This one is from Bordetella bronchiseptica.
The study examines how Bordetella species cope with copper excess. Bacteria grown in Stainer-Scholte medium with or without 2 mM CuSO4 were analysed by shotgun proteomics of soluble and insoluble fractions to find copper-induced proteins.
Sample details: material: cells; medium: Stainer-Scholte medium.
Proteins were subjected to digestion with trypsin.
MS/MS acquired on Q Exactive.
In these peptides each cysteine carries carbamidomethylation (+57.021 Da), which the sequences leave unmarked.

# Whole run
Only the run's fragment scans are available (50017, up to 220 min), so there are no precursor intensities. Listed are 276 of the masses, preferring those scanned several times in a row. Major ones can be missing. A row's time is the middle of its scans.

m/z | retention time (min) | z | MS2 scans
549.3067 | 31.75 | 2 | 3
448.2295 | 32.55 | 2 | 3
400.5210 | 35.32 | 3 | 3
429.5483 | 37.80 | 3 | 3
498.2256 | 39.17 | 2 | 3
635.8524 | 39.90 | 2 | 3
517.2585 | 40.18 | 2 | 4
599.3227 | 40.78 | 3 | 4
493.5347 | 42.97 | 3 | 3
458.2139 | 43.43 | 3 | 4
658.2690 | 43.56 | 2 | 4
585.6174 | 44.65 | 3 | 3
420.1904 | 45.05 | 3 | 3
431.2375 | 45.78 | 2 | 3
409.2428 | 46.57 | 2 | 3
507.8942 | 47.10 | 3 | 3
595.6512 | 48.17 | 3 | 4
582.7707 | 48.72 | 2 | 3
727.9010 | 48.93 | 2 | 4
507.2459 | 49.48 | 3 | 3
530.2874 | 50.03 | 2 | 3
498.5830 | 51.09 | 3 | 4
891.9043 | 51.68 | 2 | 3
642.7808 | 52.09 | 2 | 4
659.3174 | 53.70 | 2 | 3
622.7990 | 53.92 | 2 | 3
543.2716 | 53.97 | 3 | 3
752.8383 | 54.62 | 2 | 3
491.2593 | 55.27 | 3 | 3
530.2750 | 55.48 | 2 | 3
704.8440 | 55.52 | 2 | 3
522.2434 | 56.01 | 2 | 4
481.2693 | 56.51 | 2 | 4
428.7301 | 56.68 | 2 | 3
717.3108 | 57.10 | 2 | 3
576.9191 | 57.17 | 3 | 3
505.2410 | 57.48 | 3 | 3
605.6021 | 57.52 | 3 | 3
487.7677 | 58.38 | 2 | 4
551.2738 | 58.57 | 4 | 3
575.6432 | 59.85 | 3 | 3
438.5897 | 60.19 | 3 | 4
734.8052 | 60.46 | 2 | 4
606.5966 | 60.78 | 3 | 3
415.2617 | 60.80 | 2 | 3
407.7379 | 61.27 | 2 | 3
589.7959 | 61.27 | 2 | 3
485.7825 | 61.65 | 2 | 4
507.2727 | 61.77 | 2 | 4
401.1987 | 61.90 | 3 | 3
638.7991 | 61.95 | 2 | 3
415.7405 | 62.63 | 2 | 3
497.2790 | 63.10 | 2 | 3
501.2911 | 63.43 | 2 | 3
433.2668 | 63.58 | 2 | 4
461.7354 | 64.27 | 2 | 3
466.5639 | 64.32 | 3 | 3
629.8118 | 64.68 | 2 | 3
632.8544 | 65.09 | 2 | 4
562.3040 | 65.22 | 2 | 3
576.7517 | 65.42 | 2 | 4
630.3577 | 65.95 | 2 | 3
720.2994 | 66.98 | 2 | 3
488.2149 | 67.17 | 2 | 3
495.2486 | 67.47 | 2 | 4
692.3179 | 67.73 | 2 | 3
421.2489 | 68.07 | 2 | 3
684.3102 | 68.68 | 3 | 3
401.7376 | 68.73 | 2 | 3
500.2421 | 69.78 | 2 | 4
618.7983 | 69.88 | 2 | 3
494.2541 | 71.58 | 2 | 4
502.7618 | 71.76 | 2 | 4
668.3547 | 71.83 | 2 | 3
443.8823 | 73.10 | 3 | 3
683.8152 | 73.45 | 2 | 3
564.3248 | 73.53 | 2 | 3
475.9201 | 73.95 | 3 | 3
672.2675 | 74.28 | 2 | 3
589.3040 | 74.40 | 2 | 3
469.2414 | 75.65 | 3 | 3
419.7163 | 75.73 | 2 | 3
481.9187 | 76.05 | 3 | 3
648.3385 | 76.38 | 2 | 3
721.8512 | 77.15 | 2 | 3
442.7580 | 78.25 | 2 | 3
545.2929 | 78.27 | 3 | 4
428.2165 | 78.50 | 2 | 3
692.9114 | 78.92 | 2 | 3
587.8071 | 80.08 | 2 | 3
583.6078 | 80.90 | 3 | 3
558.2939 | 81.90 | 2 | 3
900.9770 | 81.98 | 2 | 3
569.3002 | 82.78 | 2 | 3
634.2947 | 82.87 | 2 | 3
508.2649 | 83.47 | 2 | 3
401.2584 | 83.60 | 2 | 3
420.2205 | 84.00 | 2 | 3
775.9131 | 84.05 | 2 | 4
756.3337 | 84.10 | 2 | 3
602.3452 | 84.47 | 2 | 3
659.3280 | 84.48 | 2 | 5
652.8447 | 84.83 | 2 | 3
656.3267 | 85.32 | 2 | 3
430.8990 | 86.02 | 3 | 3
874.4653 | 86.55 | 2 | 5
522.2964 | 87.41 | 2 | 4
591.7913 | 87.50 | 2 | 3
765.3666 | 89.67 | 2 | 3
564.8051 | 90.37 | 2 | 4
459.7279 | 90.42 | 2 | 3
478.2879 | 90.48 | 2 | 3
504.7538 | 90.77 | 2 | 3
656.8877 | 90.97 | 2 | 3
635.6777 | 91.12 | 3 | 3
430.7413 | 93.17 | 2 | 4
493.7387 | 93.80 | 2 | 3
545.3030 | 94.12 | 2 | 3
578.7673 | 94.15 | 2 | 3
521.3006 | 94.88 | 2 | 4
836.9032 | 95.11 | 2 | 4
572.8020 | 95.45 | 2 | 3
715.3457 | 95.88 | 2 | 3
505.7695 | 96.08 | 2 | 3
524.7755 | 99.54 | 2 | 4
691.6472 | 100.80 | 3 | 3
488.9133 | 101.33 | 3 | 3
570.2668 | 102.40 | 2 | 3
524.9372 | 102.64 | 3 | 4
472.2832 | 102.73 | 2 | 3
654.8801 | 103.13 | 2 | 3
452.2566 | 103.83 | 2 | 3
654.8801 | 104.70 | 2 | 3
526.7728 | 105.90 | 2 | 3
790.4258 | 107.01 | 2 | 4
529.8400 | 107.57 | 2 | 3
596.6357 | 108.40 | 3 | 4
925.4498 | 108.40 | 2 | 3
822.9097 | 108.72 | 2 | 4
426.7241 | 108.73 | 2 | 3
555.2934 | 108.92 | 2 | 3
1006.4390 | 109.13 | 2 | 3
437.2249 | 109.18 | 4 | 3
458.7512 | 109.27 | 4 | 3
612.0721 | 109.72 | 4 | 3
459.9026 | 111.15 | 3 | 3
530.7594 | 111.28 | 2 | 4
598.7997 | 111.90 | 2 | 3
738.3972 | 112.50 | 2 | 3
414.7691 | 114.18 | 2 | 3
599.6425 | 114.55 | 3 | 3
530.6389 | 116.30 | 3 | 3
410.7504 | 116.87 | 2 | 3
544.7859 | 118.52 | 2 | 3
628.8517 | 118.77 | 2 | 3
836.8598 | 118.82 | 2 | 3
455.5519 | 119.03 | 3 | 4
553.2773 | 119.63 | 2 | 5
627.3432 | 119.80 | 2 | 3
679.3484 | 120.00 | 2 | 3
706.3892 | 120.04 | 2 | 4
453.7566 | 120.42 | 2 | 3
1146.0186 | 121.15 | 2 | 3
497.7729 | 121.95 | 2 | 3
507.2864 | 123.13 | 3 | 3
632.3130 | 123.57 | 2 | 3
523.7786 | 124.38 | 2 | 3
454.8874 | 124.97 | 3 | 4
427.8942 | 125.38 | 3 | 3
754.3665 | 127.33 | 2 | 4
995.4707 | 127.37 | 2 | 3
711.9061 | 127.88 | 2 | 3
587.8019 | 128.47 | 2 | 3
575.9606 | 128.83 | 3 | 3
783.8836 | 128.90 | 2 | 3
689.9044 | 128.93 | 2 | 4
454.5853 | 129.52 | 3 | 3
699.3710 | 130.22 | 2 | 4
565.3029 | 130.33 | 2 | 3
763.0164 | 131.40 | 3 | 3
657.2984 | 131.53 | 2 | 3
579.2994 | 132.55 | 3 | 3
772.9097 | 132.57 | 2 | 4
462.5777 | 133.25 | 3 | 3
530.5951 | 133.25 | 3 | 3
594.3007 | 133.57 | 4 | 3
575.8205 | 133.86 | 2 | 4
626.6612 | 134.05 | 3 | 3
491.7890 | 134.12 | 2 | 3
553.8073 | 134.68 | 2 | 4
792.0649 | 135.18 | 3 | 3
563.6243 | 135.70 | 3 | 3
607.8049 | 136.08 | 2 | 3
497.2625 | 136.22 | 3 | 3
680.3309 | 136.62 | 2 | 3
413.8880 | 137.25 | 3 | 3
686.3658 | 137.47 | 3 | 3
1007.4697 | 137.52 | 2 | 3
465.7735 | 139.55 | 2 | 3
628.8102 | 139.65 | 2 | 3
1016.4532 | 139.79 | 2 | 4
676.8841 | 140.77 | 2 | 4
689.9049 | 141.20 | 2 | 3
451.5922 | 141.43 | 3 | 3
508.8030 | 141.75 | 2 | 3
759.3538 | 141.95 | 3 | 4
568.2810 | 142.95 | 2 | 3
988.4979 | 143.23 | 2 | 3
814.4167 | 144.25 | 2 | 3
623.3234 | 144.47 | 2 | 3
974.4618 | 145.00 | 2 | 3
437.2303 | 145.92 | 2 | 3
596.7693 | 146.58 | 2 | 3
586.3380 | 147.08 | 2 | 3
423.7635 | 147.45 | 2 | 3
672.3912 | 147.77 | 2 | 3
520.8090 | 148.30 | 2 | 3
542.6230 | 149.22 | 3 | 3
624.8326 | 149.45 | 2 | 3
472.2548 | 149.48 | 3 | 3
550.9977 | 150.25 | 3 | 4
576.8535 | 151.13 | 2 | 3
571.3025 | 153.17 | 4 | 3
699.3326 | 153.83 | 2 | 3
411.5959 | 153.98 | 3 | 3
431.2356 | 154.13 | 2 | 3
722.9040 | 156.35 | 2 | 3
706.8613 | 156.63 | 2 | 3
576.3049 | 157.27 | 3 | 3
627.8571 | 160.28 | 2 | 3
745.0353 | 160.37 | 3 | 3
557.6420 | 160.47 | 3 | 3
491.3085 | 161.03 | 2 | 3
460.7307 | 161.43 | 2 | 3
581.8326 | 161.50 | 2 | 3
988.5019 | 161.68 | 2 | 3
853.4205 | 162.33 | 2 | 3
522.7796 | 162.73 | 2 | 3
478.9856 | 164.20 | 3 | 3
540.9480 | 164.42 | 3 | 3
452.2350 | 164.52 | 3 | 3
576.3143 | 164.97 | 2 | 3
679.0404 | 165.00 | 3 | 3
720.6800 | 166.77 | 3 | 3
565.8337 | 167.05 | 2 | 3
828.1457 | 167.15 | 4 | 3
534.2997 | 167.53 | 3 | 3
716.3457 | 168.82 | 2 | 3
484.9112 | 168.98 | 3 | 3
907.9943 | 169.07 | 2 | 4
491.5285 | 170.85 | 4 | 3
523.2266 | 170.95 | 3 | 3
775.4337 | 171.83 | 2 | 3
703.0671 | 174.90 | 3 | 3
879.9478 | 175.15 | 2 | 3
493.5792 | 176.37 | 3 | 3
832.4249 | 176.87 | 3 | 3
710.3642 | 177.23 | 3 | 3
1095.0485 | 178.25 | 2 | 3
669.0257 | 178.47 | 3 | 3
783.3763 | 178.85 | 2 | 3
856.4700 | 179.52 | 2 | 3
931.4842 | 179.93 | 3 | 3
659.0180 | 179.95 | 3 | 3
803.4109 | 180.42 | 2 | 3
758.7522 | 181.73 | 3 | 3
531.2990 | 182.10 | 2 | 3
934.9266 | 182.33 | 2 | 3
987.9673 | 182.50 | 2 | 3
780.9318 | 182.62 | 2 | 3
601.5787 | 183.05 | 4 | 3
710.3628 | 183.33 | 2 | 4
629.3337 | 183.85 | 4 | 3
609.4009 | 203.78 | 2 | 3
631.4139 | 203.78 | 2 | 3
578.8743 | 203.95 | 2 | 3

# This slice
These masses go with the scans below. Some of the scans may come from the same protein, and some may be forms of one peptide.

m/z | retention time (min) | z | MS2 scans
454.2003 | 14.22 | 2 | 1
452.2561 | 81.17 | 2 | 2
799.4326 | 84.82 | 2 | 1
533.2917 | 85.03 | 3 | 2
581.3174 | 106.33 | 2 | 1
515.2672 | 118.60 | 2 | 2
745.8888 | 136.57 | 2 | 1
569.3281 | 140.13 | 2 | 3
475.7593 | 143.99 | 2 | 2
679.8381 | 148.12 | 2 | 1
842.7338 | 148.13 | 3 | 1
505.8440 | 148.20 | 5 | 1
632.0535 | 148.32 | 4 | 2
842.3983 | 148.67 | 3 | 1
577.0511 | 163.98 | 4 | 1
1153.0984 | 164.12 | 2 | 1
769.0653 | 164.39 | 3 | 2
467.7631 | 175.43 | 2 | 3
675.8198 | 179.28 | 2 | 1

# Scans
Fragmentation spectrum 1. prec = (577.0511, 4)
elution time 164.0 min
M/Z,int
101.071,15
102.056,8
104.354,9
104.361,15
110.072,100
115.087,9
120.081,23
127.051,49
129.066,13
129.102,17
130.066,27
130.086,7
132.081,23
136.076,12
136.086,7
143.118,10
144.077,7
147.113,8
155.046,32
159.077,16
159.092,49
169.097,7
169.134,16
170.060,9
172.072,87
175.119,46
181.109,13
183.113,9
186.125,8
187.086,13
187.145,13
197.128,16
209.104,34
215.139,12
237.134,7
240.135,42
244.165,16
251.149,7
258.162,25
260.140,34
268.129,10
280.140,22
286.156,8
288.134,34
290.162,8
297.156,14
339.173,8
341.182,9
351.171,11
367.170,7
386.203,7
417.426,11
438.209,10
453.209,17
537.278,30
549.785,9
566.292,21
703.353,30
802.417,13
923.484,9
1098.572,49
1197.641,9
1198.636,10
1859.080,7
What it could be: {"GNITWVSAAHAVPAQVHLYDR": "90%"}
What each peak is: 101.07 imm Q, 110.07 imm H, 136.08 imm Y, 144.08 a2, 155.05 b2-NH3, 159.08 internal SA, 159.09 imm W, 169.10 internal PA, 169.13 internal VP-CO, 172.07 b2, 175.12 y1, 181.11 internal AH-CO, 187.15 internal IT-CO, 197.13 internal VP, 209.10 internal AH, 215.14 internal IT, 237.13 internal VH, 251.15 internal HL, 258.16 internal WV-CO, 260.14 internal TW-CO, 268.13 b3-NH3, 280.14 internal AAH, 286.16 internal WV, 288.13 internal TW, 297.16 internal PAQ, 367.17 internal SAAH, 386.20 b4, 453.21 y3, 549.79 y9++, 566.29 y4, 703.35 y5, 802.42 y6, 1098.57 y9, 1197.64 y10, 1198.64 y10 M+1

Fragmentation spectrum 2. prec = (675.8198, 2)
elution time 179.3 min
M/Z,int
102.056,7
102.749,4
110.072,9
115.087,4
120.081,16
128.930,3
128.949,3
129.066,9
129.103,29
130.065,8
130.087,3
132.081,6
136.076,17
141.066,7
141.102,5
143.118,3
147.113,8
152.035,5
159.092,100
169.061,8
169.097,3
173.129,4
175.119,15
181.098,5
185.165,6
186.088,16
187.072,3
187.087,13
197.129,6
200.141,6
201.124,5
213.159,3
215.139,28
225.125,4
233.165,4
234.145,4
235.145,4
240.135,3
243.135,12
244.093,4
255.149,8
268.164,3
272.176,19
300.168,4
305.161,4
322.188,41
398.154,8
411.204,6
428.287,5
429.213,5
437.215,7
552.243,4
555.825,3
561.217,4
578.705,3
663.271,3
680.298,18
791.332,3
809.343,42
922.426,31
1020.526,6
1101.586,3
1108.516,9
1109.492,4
What it could be: {"ELWIEQDDFR": "99%"}
What each peak is: 102.06 a1, 120.08 imm F, 159.09 imm W, 175.12 y1, 215.14 a2, 225.13 b2-H2O, 243.14 b2, 244.09 internal QD, 305.16 y2-NH3, 322.19 y2, 411.20 b3-H2O, 429.21 b3, 437.22 y3, 552.24 y4, 663.27 y5-NH3, 680.30 y5, 791.33 y6-H2O, 809.34 y6, 922.43 y7, 1108.52 y8

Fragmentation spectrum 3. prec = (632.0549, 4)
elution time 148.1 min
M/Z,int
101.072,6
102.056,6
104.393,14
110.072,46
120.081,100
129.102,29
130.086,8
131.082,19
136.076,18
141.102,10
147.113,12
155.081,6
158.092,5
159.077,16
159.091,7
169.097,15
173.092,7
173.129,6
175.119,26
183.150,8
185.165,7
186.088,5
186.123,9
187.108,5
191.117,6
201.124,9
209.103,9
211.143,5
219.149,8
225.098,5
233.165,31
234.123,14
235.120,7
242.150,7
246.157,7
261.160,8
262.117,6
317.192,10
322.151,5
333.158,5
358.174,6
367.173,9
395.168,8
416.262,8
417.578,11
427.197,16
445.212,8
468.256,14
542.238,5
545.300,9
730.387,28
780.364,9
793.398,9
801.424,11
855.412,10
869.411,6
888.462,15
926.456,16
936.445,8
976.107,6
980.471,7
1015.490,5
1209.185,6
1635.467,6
What it could be: {"LFADAHPDGGDKDFLACLNPHSK": "60%"}
What each peak is: 110.07 imm H, 120.08 imm F, 129.10 y1-H2O, 130.09 y1-NH3, 147.11 y1, 233.17 a2, 261.16 b2, 322.15 internal PHS, 358.17 internal GGDK, 395.17 internal ADAH, 468.26 y4, 855.41 y7, 926.46 y8

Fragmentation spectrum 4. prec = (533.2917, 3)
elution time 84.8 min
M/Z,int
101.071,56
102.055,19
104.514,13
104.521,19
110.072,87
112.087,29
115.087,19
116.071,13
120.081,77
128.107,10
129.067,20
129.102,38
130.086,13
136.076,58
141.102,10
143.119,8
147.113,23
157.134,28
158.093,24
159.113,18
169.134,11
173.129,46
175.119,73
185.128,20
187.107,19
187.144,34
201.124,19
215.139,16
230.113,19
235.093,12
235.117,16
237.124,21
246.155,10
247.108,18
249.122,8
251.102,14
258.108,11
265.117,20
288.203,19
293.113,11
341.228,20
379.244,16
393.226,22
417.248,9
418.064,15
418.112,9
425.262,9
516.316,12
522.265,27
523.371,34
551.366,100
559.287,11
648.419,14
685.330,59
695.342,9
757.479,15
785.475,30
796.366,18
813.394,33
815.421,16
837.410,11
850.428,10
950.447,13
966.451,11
What it could be: {"LARPLPHQYEFAR": "99%"}
What each peak is: 101.07 imm Q, 102.06 imm E, 110.07 imm H, 112.09 imm R-NH3, 120.08 imm F, 136.08 imm Y, 157.13 a2, 158.09 y1-NH3, 175.12 y1, 185.13 b2, 235.12 internal PH, 246.16 y2, 265.12 internal YE-CO, 293.11 internal YE, 341.23 b3, 393.23 y3, 522.27 y4, 523.37 a5, 551.37 b5, 648.42 b6, 685.33 y5, 757.48 a7, 785.48 b7, 796.37 y6-NH3, 813.39 y6, 950.45 y7

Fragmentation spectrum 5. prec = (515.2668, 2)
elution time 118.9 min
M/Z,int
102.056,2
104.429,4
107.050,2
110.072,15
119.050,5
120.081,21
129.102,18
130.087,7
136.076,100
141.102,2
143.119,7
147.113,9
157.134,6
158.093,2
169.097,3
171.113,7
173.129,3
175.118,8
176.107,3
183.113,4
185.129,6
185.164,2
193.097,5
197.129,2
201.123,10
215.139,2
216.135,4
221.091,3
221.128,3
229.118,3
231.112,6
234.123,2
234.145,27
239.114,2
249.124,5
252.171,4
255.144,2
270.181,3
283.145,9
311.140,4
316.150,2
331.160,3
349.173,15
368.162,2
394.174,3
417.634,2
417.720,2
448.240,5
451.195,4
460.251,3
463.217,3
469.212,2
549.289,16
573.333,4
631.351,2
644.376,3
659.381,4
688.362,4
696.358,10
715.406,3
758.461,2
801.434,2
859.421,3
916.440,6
What it could be: {"LGYFTVDSK": "99%"}
What each peak is: 120.08 imm F, 129.10 y1-H2O, 130.09 y1-NH3, 136.08 imm Y, 143.12 a2, 147.11 y1, 171.11 b2, 173.13 internal TV-CO, 183.11 internal TV-H2O, 193.10 internal GY-CO, 201.12 internal TV, 216.14 y2-H2O, 221.09 internal GY, 221.13 internal FT-CO, 231.11 internal FT-H2O, 234.15 y2, 249.12 internal FT, 283.15 internal YF-CO, 311.14 internal YF, 316.15 internal TVD, 331.16 y3-H2O, 349.17 y3, 368.16 internal GYF, 448.24 y4, 463.22 internal FTVD, 469.21 internal GYFT, 549.29 y5, 696.36 y6, 859.42 y7, 916.44 y8

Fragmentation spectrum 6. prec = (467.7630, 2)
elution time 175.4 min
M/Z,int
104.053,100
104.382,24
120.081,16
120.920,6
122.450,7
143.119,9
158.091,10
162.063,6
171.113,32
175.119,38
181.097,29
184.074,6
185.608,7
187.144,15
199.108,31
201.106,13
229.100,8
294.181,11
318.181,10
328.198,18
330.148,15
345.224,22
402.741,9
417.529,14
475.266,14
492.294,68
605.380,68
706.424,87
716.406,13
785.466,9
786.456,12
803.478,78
What it could be: {"MPTLFGLR": "99%"}
What each peak is: 104.05 imm M, 120.08 imm F, 143.12 internal GL-CO, 158.09 y1-NH3, 171.11 internal GL, 175.12 y1, 181.10 internal PT-H2O, 199.11 internal PT, 201.11 a2, 229.10 b2, 318.18 internal LFG, 328.20 y3-NH3, 330.15 b3, 345.22 y3, 475.27 y4-NH3, 492.29 y4, 605.38 y5, 706.42 y6, 785.47 y7-H2O, 786.46 y7-NH3, 803.48 y7

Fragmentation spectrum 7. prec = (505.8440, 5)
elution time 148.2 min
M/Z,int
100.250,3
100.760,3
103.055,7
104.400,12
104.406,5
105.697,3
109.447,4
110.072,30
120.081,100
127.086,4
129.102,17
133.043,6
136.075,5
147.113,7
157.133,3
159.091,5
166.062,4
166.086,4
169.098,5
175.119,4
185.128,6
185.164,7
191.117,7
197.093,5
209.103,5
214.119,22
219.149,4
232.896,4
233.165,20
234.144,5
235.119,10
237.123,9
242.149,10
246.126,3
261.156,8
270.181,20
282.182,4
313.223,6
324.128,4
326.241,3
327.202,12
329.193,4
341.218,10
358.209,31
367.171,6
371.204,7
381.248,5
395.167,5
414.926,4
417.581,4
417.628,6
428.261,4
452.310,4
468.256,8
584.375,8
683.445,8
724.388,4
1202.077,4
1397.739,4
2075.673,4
What it could be: {"LFADAHPDGGDKDFLACLNPHSK": "60%"}
What each peak is: 110.07 imm H, 120.08 imm F, 129.10 y1-H2O, 133.04 imm C(cam), 147.11 y1, 233.17 a2, 234.14 y2, 261.16 b2, 324.13 internal DAH, 371.20 y3, 395.17 internal ADAH, 468.26 y4

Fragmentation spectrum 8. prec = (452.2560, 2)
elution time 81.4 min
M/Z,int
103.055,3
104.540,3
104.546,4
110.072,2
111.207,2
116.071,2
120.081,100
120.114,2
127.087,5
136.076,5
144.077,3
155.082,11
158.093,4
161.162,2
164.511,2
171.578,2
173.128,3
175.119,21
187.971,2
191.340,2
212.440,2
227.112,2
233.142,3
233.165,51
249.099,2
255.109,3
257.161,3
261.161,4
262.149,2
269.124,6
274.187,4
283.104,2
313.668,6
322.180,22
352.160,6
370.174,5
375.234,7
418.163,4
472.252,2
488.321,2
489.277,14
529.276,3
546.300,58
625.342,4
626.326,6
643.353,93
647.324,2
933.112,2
What it could be: {"LFPGNTVR": "99%"}
What each peak is: 120.08 imm F, 127.09 internal PG-CO, 155.08 internal PG, 158.09 y1-NH3, 175.12 y1, 233.17 a2, 257.16 y2-NH3, 261.16 b2, 269.12 internal PGN, 274.19 y2, 313.67 y6-NH3++, 322.18 y6++, 370.17 internal PGNT, 375.23 y3, 472.25 y4-NH3, 489.28 y4, 529.28 b5, 546.30 y5, 625.34 y6-H2O, 626.33 y6-NH3, 643.35 y6

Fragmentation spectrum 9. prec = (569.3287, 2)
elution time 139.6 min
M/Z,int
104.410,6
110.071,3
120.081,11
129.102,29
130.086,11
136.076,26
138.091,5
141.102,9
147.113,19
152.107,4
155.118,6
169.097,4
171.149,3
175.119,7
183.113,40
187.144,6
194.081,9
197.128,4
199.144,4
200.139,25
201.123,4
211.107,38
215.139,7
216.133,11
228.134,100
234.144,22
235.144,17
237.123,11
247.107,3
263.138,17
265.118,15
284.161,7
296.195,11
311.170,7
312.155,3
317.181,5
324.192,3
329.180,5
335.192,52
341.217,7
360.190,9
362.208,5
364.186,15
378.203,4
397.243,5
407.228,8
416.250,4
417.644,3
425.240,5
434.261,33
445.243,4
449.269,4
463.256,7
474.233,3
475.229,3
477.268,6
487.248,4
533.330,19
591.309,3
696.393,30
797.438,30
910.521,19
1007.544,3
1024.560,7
What it could be: {"LNLTYVVTSK": "99%"}
What each peak is: 129.10 y1-H2O, 130.09 y1-NH3, 136.08 imm Y, 147.11 y1, 171.15 internal VV-CO, 183.11 internal VT-H2O, 187.14 internal LT-CO, 197.13 internal LT-H2O, 199.14 internal VV, 200.14 a2, 201.12 internal VT, 211.11 b2-NH3, 215.14 internal LT, 216.13 y2-H2O, 228.13 b2, 234.14 y2, 235.14 internal YV-CO, 237.12 internal TY-CO, 247.11 internal TY-H2O, 263.14 internal YV, 265.12 internal TY, 311.17 internal NLT-H2O, 317.18 y3-H2O, 324.19 b3-NH3, 329.18 internal NLT, 335.19 y3, 341.22 b3, 360.19 internal LTY-H2O, 362.21 internal YVV, 364.19 internal TYV, 378.20 internal LTY, 416.25 y4-H2O, 425.24 b4-NH3, 434.26 y4, 463.26 internal TYVV, 477.27 internal LTYV, 533.33 y5, 696.39 y6, 797.44 y7, 910.52 y8, 1007.54 y9-NH3, 1024.56 y9

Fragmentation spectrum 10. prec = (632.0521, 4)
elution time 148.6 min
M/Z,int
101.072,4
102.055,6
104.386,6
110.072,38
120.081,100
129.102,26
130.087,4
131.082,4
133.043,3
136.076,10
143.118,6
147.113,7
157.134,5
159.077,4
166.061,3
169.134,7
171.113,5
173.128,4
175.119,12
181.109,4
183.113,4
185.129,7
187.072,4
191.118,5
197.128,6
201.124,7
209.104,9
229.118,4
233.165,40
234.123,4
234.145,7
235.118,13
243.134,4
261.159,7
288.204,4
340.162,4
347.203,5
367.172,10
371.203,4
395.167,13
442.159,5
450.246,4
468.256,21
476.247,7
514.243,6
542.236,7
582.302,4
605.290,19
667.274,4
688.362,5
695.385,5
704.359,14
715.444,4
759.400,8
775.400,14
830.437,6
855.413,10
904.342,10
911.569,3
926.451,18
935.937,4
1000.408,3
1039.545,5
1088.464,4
What it could be: {"LFADAHPDGGDKDFLACLNPHSK": "99%"}
What each peak is: 110.07 imm H, 120.08 imm F, 129.10 y1-H2O, 130.09 y1-NH3, 133.04 imm C(cam), 147.11 y1, 157.13 internal LA-CO, 159.08 internal AD-CO, 181.11 internal AH-CO, 185.13 internal LA, 187.07 internal AD, 209.10 internal AH, 233.17 a2, 234.15 y2, 235.12 internal HP, 261.16 b2, 371.20 y3, 395.17 internal ADAH, 442.16 internal PDGGD, 450.25 y4-H2O, 468.26 y4, 582.30 y5, 695.39 y6, 855.41 y7, 926.45 y8, 935.94 y17++

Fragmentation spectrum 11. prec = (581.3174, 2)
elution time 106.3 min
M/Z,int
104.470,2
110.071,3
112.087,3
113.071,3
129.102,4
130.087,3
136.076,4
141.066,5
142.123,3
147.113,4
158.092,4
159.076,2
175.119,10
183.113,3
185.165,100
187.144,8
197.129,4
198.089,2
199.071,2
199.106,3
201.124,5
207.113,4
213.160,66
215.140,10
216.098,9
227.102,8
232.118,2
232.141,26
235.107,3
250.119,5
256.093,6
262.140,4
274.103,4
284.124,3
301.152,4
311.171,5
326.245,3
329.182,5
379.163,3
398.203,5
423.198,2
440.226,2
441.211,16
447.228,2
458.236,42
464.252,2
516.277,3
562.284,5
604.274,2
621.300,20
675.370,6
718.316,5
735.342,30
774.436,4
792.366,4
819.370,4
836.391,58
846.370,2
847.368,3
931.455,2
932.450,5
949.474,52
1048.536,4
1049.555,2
What it could be: {"LVITNYPEGR": "99%"}
What each peak is: 112.09 imm R-NH3, 136.08 imm Y, 158.09 y1-NH3, 175.12 y1, 185.17 a2, 187.14 internal IT-CO, 197.13 internal IT-H2O, 198.09 internal TN-H2O, 199.11 internal PE-CO, 213.16 b2, 215.14 internal IT, 216.10 internal TN, 227.10 internal PE, 232.14 y2, 284.12 internal PEG, 311.17 internal ITN-H2O, 326.25 b3, 329.18 internal ITN, 379.16 internal TNY, 440.23 y4-H2O, 441.21 y4-NH3, 458.24 y4, 604.27 y5-NH3, 621.30 y5, 718.32 y6-NH3, 735.34 y6, 819.37 y7-NH3, 836.39 y7, 932.45 y8-NH3, 949.47 y8, 1048.54 y9
Probably mixed in: GTDIVLGGSVDK, 2+, precursor 580.81. Ions: 147.11 y1, 159.08 b2, 262.14 y2, 274.10 b3, 562.28 y6, 675.37 y7, 774.44 y8

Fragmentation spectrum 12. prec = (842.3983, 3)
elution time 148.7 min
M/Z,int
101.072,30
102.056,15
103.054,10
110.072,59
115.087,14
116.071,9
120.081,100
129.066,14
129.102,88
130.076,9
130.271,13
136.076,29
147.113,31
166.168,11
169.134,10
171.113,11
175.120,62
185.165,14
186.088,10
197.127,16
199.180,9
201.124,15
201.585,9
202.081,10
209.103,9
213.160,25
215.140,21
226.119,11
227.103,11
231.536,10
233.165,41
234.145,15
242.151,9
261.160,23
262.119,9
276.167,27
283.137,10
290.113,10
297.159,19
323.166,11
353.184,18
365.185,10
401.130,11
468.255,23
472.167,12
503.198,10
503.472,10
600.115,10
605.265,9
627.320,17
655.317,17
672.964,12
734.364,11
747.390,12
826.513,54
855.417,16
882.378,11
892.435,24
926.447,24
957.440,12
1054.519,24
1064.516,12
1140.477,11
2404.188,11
The same neutral mass as scan 10, in a different charge state and at about the same time. The peaks in common include that scan's b2, y1, y2, y4, y7 and y8.
What it could be: {"LFADAHPDGGDKDFLACLNPHSK": "90%"}
What each peak is: 110.07 imm H, 120.08 imm F, 129.10 y1-H2O, 147.11 y1, 226.12 y4-NH3++, 233.17 a2, 234.15 y2, 261.16 b2, 283.14 y5-NH3++, 468.26 y4, 655.32 b6, 734.36 b7-H2O, 855.42 y7, 926.45 y8

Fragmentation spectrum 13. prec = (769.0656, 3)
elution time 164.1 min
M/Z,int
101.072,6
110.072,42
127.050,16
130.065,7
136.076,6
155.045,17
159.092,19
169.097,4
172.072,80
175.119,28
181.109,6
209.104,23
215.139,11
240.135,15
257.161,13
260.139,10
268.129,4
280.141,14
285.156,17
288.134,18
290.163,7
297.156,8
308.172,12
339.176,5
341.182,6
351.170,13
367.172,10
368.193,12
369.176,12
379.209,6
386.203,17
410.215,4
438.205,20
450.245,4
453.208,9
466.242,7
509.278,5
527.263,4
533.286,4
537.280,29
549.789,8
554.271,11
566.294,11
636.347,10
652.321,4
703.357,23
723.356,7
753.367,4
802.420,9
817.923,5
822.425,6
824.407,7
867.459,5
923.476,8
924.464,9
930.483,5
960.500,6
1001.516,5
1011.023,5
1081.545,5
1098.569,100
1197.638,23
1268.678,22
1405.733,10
The same neutral mass as scan 1, at another charge and at about the same time. The peaks in common include scan 1's y1, y3, y4, y5, y6, y9, y9++ and y10.
What it could be: {"GNITWVSAAHAVPAQVHLYDR": "99%"}
What each peak is: 101.07 imm Q, 110.07 imm H, 136.08 imm Y, 155.05 b2-NH3, 159.09 imm W, 169.10 internal PA, 172.07 b2, 175.12 y1, 181.11 internal AH-CO, 209.10 internal AH, 215.14 internal IT, 257.16 a3, 260.14 internal TW-CO, 268.13 b3-NH3, 280.14 internal AAH, 285.16 b3, 288.13 internal TW, 297.16 internal PAQ, 308.17 internal HAV, 367.17 internal SAAH, 368.19 b4-H2O, 369.18 b4-NH3, 379.21 internal AHAV, 386.20 b4, 453.21 y3, 533.29 internal PAQVH, 549.79 y9++, 554.27 b5-H2O, 566.29 y4, 703.36 y5, 802.42 y6, 817.92 y15++, 867.46 y16++, 930.48 y7, 960.50 y17++, 1001.52 y8, 1011.02 y18++, 1081.55 y9-NH3, 1098.57 y9, 1197.64 y10, 1268.68 y11, 1405.73 y12

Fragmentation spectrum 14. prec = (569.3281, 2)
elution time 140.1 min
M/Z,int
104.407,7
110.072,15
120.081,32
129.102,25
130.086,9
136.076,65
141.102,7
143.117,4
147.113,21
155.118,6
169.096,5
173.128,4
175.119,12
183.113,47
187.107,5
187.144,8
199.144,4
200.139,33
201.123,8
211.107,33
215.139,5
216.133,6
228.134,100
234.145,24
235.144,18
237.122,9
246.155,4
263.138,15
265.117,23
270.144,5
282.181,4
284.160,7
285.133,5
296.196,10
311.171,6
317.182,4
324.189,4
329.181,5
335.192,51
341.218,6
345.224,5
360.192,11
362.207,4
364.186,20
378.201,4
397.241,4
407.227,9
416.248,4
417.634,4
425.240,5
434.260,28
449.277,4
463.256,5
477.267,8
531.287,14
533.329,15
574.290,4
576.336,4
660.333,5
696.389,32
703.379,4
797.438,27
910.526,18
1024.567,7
The same precursor as scan 9. Recurring here: scan 9's y2, y3, y4, y5, y6, y7, y8 and y9.
What it could be: {"LNLTYVVTSK": "99%"}
What each peak is: 129.10 y1-H2O, 130.09 y1-NH3, 136.08 imm Y, 147.11 y1, 173.13 internal VT-CO, 183.11 internal VT-H2O, 187.14 internal LT-CO, 199.14 internal VV, 200.14 a2, 201.12 internal VT, 211.11 b2-NH3, 215.14 internal LT, 216.13 y2-H2O, 228.13 b2, 234.15 y2, 235.14 internal YV-CO, 237.12 internal TY-CO, 263.14 internal YV, 265.12 internal TY, 311.17 internal NLT-H2O, 317.18 y3-H2O, 324.19 b3-NH3, 329.18 internal NLT, 335.19 y3, 341.22 b3, 360.19 internal LTY-H2O, 362.21 internal YVV, 364.19 internal TYV, 378.20 internal LTY, 416.25 y4-H2O, 425.24 b4-NH3, 434.26 y4, 463.26 internal TYVV, 477.27 internal LTYV, 533.33 y5, 696.39 y6, 797.44 y7, 910.53 y8, 1024.57 y9

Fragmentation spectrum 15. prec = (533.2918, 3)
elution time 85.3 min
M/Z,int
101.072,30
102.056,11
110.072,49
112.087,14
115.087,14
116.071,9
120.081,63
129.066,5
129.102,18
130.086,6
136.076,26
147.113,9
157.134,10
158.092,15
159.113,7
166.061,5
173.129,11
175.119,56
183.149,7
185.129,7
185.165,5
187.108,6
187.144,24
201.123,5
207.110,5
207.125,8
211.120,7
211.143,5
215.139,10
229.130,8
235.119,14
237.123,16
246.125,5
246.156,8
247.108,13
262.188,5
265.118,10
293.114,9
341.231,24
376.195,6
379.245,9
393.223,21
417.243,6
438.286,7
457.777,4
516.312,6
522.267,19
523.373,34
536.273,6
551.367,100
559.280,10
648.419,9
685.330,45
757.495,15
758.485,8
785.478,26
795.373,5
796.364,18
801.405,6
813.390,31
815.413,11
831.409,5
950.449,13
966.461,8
The same precursor as scan 4. Recurring here: scan 4's b7, y1, y2, y3, y4, y5, y6 and y7.
What it could be: {"LARPLPHQYEFAR": "99%"}
What each peak is: 101.07 imm Q, 102.06 imm E, 110.07 imm H, 112.09 imm R-NH3, 120.08 imm F, 136.08 imm Y, 157.13 a2, 158.09 y1-NH3, 175.12 y1, 183.15 internal PL-CO, 185.13 b2, 207.13 internal PH-CO, 211.14 internal PL, 229.13 y2-NH3, 235.12 internal PH, 246.16 y2, 265.12 internal YE-CO, 293.11 internal YE, 341.23 b3, 376.20 y3-NH3, 393.22 y3, 438.29 b4, 522.27 y4, 523.37 a5, 551.37 b5, 648.42 b6, 685.33 y5, 785.48 b7, 795.37 y6-H2O, 796.36 y6-NH3, 813.39 y6, 950.45 y7

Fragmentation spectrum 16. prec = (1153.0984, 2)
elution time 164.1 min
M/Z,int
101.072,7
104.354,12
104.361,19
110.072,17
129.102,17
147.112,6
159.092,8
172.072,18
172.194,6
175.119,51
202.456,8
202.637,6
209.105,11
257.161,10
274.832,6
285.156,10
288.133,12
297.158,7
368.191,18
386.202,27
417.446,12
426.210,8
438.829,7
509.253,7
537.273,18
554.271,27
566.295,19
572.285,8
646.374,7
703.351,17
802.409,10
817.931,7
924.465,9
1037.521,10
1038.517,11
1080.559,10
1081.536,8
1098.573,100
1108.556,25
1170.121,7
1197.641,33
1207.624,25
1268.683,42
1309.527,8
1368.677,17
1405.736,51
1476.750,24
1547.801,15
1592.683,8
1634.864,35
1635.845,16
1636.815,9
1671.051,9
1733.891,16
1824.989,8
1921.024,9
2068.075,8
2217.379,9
Same neutral mass as scan 1, in a different charge state and at about the same time. Shared peaks include scan 1's b2, b4, y1, y4, y5, y6, y9 and y10.
What it could be: {"GNITWVSAAHAVPAQVHLYDR": "99%"}
What each peak is: 101.07 imm Q, 110.07 imm H, 159.09 imm W, 172.07 b2, 175.12 y1, 209.11 internal AH, 257.16 a3, 285.16 b3, 288.13 internal TW, 297.16 internal PAQ, 368.19 b4-H2O, 386.20 b4, 554.27 b5-H2O, 566.30 y4, 572.29 b5, 703.35 y5, 802.41 y6, 817.93 y15++, 1037.52 b10, 1038.52 b10 M+1, 1080.56 y9-H2O, 1081.54 y9-NH3, 1098.57 y9, 1108.56 b11, 1197.64 y10, 1207.62 b12, 1268.68 y11, 1405.74 y12, 1476.75 y13, 1547.80 y14, 1634.86 y15, 1733.89 y16

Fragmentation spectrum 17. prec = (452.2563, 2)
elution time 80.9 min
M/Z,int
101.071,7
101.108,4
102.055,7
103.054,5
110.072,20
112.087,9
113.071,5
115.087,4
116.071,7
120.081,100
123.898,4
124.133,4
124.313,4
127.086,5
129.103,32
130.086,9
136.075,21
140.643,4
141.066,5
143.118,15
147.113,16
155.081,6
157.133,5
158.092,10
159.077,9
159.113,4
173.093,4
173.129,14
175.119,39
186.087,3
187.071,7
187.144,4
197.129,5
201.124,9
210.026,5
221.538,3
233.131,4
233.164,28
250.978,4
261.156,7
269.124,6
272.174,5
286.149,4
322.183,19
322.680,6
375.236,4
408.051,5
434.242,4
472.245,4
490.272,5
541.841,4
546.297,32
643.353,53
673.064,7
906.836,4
Same precursor as scan 8. The peaks in common include that scan's b2, y1, y3, y5, y6 and y6++.
What it could be: {"LFPGNTVR": "90%"}
What each peak is: 112.09 imm R-NH3, 120.08 imm F, 127.09 internal PG-CO, 155.08 internal PG, 158.09 y1-NH3, 173.13 internal TV-CO, 175.12 y1, 201.12 internal TV, 233.16 a2, 261.16 b2, 269.12 internal PGN, 322.18 y6++, 375.24 y3, 472.25 y4-NH3, 546.30 y5, 643.35 y6

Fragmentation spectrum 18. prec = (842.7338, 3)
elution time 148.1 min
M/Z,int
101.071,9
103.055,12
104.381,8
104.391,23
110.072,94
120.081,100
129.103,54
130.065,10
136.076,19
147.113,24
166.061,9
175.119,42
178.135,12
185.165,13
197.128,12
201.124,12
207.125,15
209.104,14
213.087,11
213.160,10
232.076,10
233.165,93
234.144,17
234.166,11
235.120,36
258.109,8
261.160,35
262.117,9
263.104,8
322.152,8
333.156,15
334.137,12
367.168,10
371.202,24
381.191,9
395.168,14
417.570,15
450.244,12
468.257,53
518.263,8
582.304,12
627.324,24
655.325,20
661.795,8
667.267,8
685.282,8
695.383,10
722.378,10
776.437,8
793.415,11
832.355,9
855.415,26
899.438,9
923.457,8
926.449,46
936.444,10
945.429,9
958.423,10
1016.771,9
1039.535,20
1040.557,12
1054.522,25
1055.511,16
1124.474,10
What it could be: {"LFADAHPDGGDKDFLACLNPHSK isolated at M+1": "99%"}
What each peak is: 110.07 imm H, 120.08 imm F, 129.10 y1-H2O, 147.11 y1, 207.13 internal HP-CO, 209.10 internal AH, 213.09 internal PD, 232.08 internal AC, 233.17 a2, 234.14 y2, 235.12 internal HP, 258.11 internal ADA, 261.16 b2, 263.10 internal DF, 322.15 internal PHS, 334.14 internal FAD, 371.20 y3, 395.17 internal ADAH, 450.24 y4-H2O, 468.26 y4, 518.26 b5, 582.30 y5, 627.32 a6, 655.33 b6, 695.38 y6, 855.42 y7, 926.45 y8, 1039.54 y9

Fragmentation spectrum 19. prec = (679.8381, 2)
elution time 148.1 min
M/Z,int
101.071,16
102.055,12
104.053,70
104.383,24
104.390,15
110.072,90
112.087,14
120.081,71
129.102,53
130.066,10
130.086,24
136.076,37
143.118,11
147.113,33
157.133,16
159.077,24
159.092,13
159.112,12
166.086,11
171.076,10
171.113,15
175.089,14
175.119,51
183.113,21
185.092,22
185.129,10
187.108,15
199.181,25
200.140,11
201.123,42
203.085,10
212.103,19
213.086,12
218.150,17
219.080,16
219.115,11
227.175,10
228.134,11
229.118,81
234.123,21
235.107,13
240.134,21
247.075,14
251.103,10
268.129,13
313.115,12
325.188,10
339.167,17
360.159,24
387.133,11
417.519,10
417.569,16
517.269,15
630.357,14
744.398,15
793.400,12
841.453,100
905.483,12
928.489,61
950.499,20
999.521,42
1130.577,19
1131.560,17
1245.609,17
What it could be: {"IDMASPNINLRD": "99%"}
What each peak is: 104.05 imm M, 112.09 imm R-NH3, 201.12 a2, 229.12 b2, 325.19 internal PNI, 360.16 b3, 517.27 y4, 630.36 y5, 744.40 y6, 841.45 y7, 928.49 y8, 999.52 y9, 1130.58 y10

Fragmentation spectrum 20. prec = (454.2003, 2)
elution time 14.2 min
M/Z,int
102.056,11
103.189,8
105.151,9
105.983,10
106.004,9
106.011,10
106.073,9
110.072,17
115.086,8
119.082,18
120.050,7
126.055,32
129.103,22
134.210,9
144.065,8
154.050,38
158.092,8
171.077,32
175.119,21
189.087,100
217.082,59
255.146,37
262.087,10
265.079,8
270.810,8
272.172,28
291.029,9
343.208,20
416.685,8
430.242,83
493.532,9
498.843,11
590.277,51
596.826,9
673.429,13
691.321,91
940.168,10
What it could be: {"SETCSAPR": "99%"}
What each peak is: 102.06 imm E, 158.09 y1-NH3, 175.12 y1, 189.09 a2, 217.08 b2, 255.15 y2-NH3, 262.09 internal TC, 272.17 y2, 343.21 y3, 430.24 y4, 590.28 y5, 691.32 y6

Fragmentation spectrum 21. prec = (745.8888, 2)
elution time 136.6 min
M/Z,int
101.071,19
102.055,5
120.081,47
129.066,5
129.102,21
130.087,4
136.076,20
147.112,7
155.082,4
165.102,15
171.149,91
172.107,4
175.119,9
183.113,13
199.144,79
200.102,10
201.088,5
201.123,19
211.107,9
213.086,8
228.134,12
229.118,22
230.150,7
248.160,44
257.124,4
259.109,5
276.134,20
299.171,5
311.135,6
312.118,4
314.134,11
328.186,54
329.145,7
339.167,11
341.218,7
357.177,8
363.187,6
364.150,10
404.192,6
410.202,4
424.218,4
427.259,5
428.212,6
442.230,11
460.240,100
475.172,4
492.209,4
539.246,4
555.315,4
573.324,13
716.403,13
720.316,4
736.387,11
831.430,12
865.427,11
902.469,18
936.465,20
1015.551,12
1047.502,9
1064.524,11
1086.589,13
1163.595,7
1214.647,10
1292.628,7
What it could be: {"VVEVQAEYLPDTK": "99%"}
What each peak is: 101.07 imm Q, 102.06 imm E, 129.10 y1-H2O, 130.09 y1-NH3, 136.08 imm Y, 147.11 y1, 171.15 a2, 172.11 internal QA-CO, 199.14 b2, 200.10 internal QA, 201.09 internal AE, 201.12 internal VE-CO, 211.11 internal VE-H2O, 213.09 internal PD, 228.13 internal VQ, 229.12 internal VE, 230.15 y2-H2O, 248.16 y2, 299.17 internal VQA, 311.14 internal QAE-H2O, 314.13 internal PDT, 328.19 b3, 329.15 internal QAE, 339.17 internal EVQ-H2O, 357.18 internal EVQ, 363.19 y3, 364.15 internal AEY, 427.26 b4, 428.21 internal EVQA, 442.23 y4-H2O, 460.24 y4, 492.21 internal QAEY, 555.32 b5, 573.32 y5, 736.39 y6, 865.43 y7, 936.47 y8, 1047.50 y9-NH3, 1064.52 y9, 1163.60 y10, 1292.63 y11
Probably mixed in: FQQALADAQSLAAR, 2+, precursor 745.39. Ions: 175.12 y1, 276.13 b2, 404.19 b3, 716.40 y7, 831.43 y8, 902.47 y9, 1015.55 y10, 1086.59 y11, 1214.65 y12

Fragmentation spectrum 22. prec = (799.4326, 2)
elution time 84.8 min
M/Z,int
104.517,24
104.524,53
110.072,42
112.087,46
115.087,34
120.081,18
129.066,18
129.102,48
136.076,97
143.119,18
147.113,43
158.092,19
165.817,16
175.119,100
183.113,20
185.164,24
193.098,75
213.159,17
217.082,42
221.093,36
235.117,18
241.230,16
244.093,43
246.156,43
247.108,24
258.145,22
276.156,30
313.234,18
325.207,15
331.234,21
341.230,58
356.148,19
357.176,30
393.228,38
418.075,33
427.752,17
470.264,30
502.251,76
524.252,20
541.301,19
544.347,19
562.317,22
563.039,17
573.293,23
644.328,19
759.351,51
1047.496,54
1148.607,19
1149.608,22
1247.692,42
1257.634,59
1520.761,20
The same neutral mass as scan 4, in a different charge state and at about the same time. Shared peaks include that scan's b3, y1, y2 and y3.
What it could be: {"LARPLPHQYEFAR": "90%"}
What each peak is: 110.07 imm H, 112.09 imm R-NH3, 120.08 imm F, 136.08 imm Y, 158.09 y1-NH3, 175.12 y1, 246.16 y2, 313.23 a3, 341.23 b3, 393.23 y3, 524.25 y8++, 1047.50 y8, 1257.63 y10

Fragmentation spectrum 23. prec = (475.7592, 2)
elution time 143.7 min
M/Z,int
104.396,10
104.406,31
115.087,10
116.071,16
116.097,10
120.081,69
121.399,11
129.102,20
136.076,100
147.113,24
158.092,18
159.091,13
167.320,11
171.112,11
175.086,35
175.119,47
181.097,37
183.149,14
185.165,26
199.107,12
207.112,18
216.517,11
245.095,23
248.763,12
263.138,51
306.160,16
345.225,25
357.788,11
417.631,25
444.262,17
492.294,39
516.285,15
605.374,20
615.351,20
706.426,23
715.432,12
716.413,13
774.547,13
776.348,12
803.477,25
Compared with scan 6, the neutral mass is about 15.99 Da heavier. Recurring here: that scan's y1, y3, y4, y5, y6 and y7. Shifted by that mass: scan 6's b2 to 245.10.
What it could be: {"M(ox)PTLFGLR": "99%"}
What each peak is: 120.08 imm F, 158.09 y1-NH3, 175.12 y1, 181.10 b2-CH4SO, 245.10 b2, 345.23 y3, 492.29 y4, 605.37 y5, 706.43 y6, 803.48 y7

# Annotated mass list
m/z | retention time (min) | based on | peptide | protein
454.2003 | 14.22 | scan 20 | SETCSAPR | glnS
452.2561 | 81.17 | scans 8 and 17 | LFPGNTVR | glnS
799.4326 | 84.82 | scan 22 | LARPLPHQYEFAR | glnS
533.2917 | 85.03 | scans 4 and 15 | LARPLPHQYEFAR | glnS
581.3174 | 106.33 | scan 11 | LVITNYPEGR | glnS
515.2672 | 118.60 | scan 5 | LGYFTVDSK | glnS
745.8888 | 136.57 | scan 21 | VVEVQAEYLPDTK | glnS
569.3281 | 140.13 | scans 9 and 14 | LNLTYVVTSK | glnS
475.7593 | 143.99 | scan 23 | M(ox)PTLFGLR | glnS
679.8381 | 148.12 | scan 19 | IDMASPNINLRD | glnS
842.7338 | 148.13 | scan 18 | LFADAHPDGGDKDFLACLNPHSK isolated at M+1 | glnS
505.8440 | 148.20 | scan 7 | LFADAHPDGGDKDFLACLNPHSK (uncertain) | glnS, if the peptide is right
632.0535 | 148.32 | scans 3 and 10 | LFADAHPDGGDKDFLACLNPHSK | glnS
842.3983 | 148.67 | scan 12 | LFADAHPDGGDKDFLACLNPHSK | glnS
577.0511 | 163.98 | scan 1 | GNITWVSAAHAVPAQVHLYDR | glnS
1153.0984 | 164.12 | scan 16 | GNITWVSAAHAVPAQVHLYDR | glnS
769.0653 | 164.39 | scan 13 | GNITWVSAAHAVPAQVHLYDR | glnS
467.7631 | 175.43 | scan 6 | MPTLFGLR | glnS
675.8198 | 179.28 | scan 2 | ELWIEQDDFR | glnS

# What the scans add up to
- Scans 1, 2, 4, 5, 6, 8, 9, 10, 11, 12, 13, 14, 15, 16, 17, 18, 19, 20, 21, 22 and 23: 12 peptides of Glutamine--tRNA ligase (glnS, Q7WGA6). These scans cover residues 205-216, 282-304, 324-331, 385-402, 419-428, 438-445, 465-477, 490-533 and 557-565 of its 587 residues. Scans 3 and 7 may belong here too.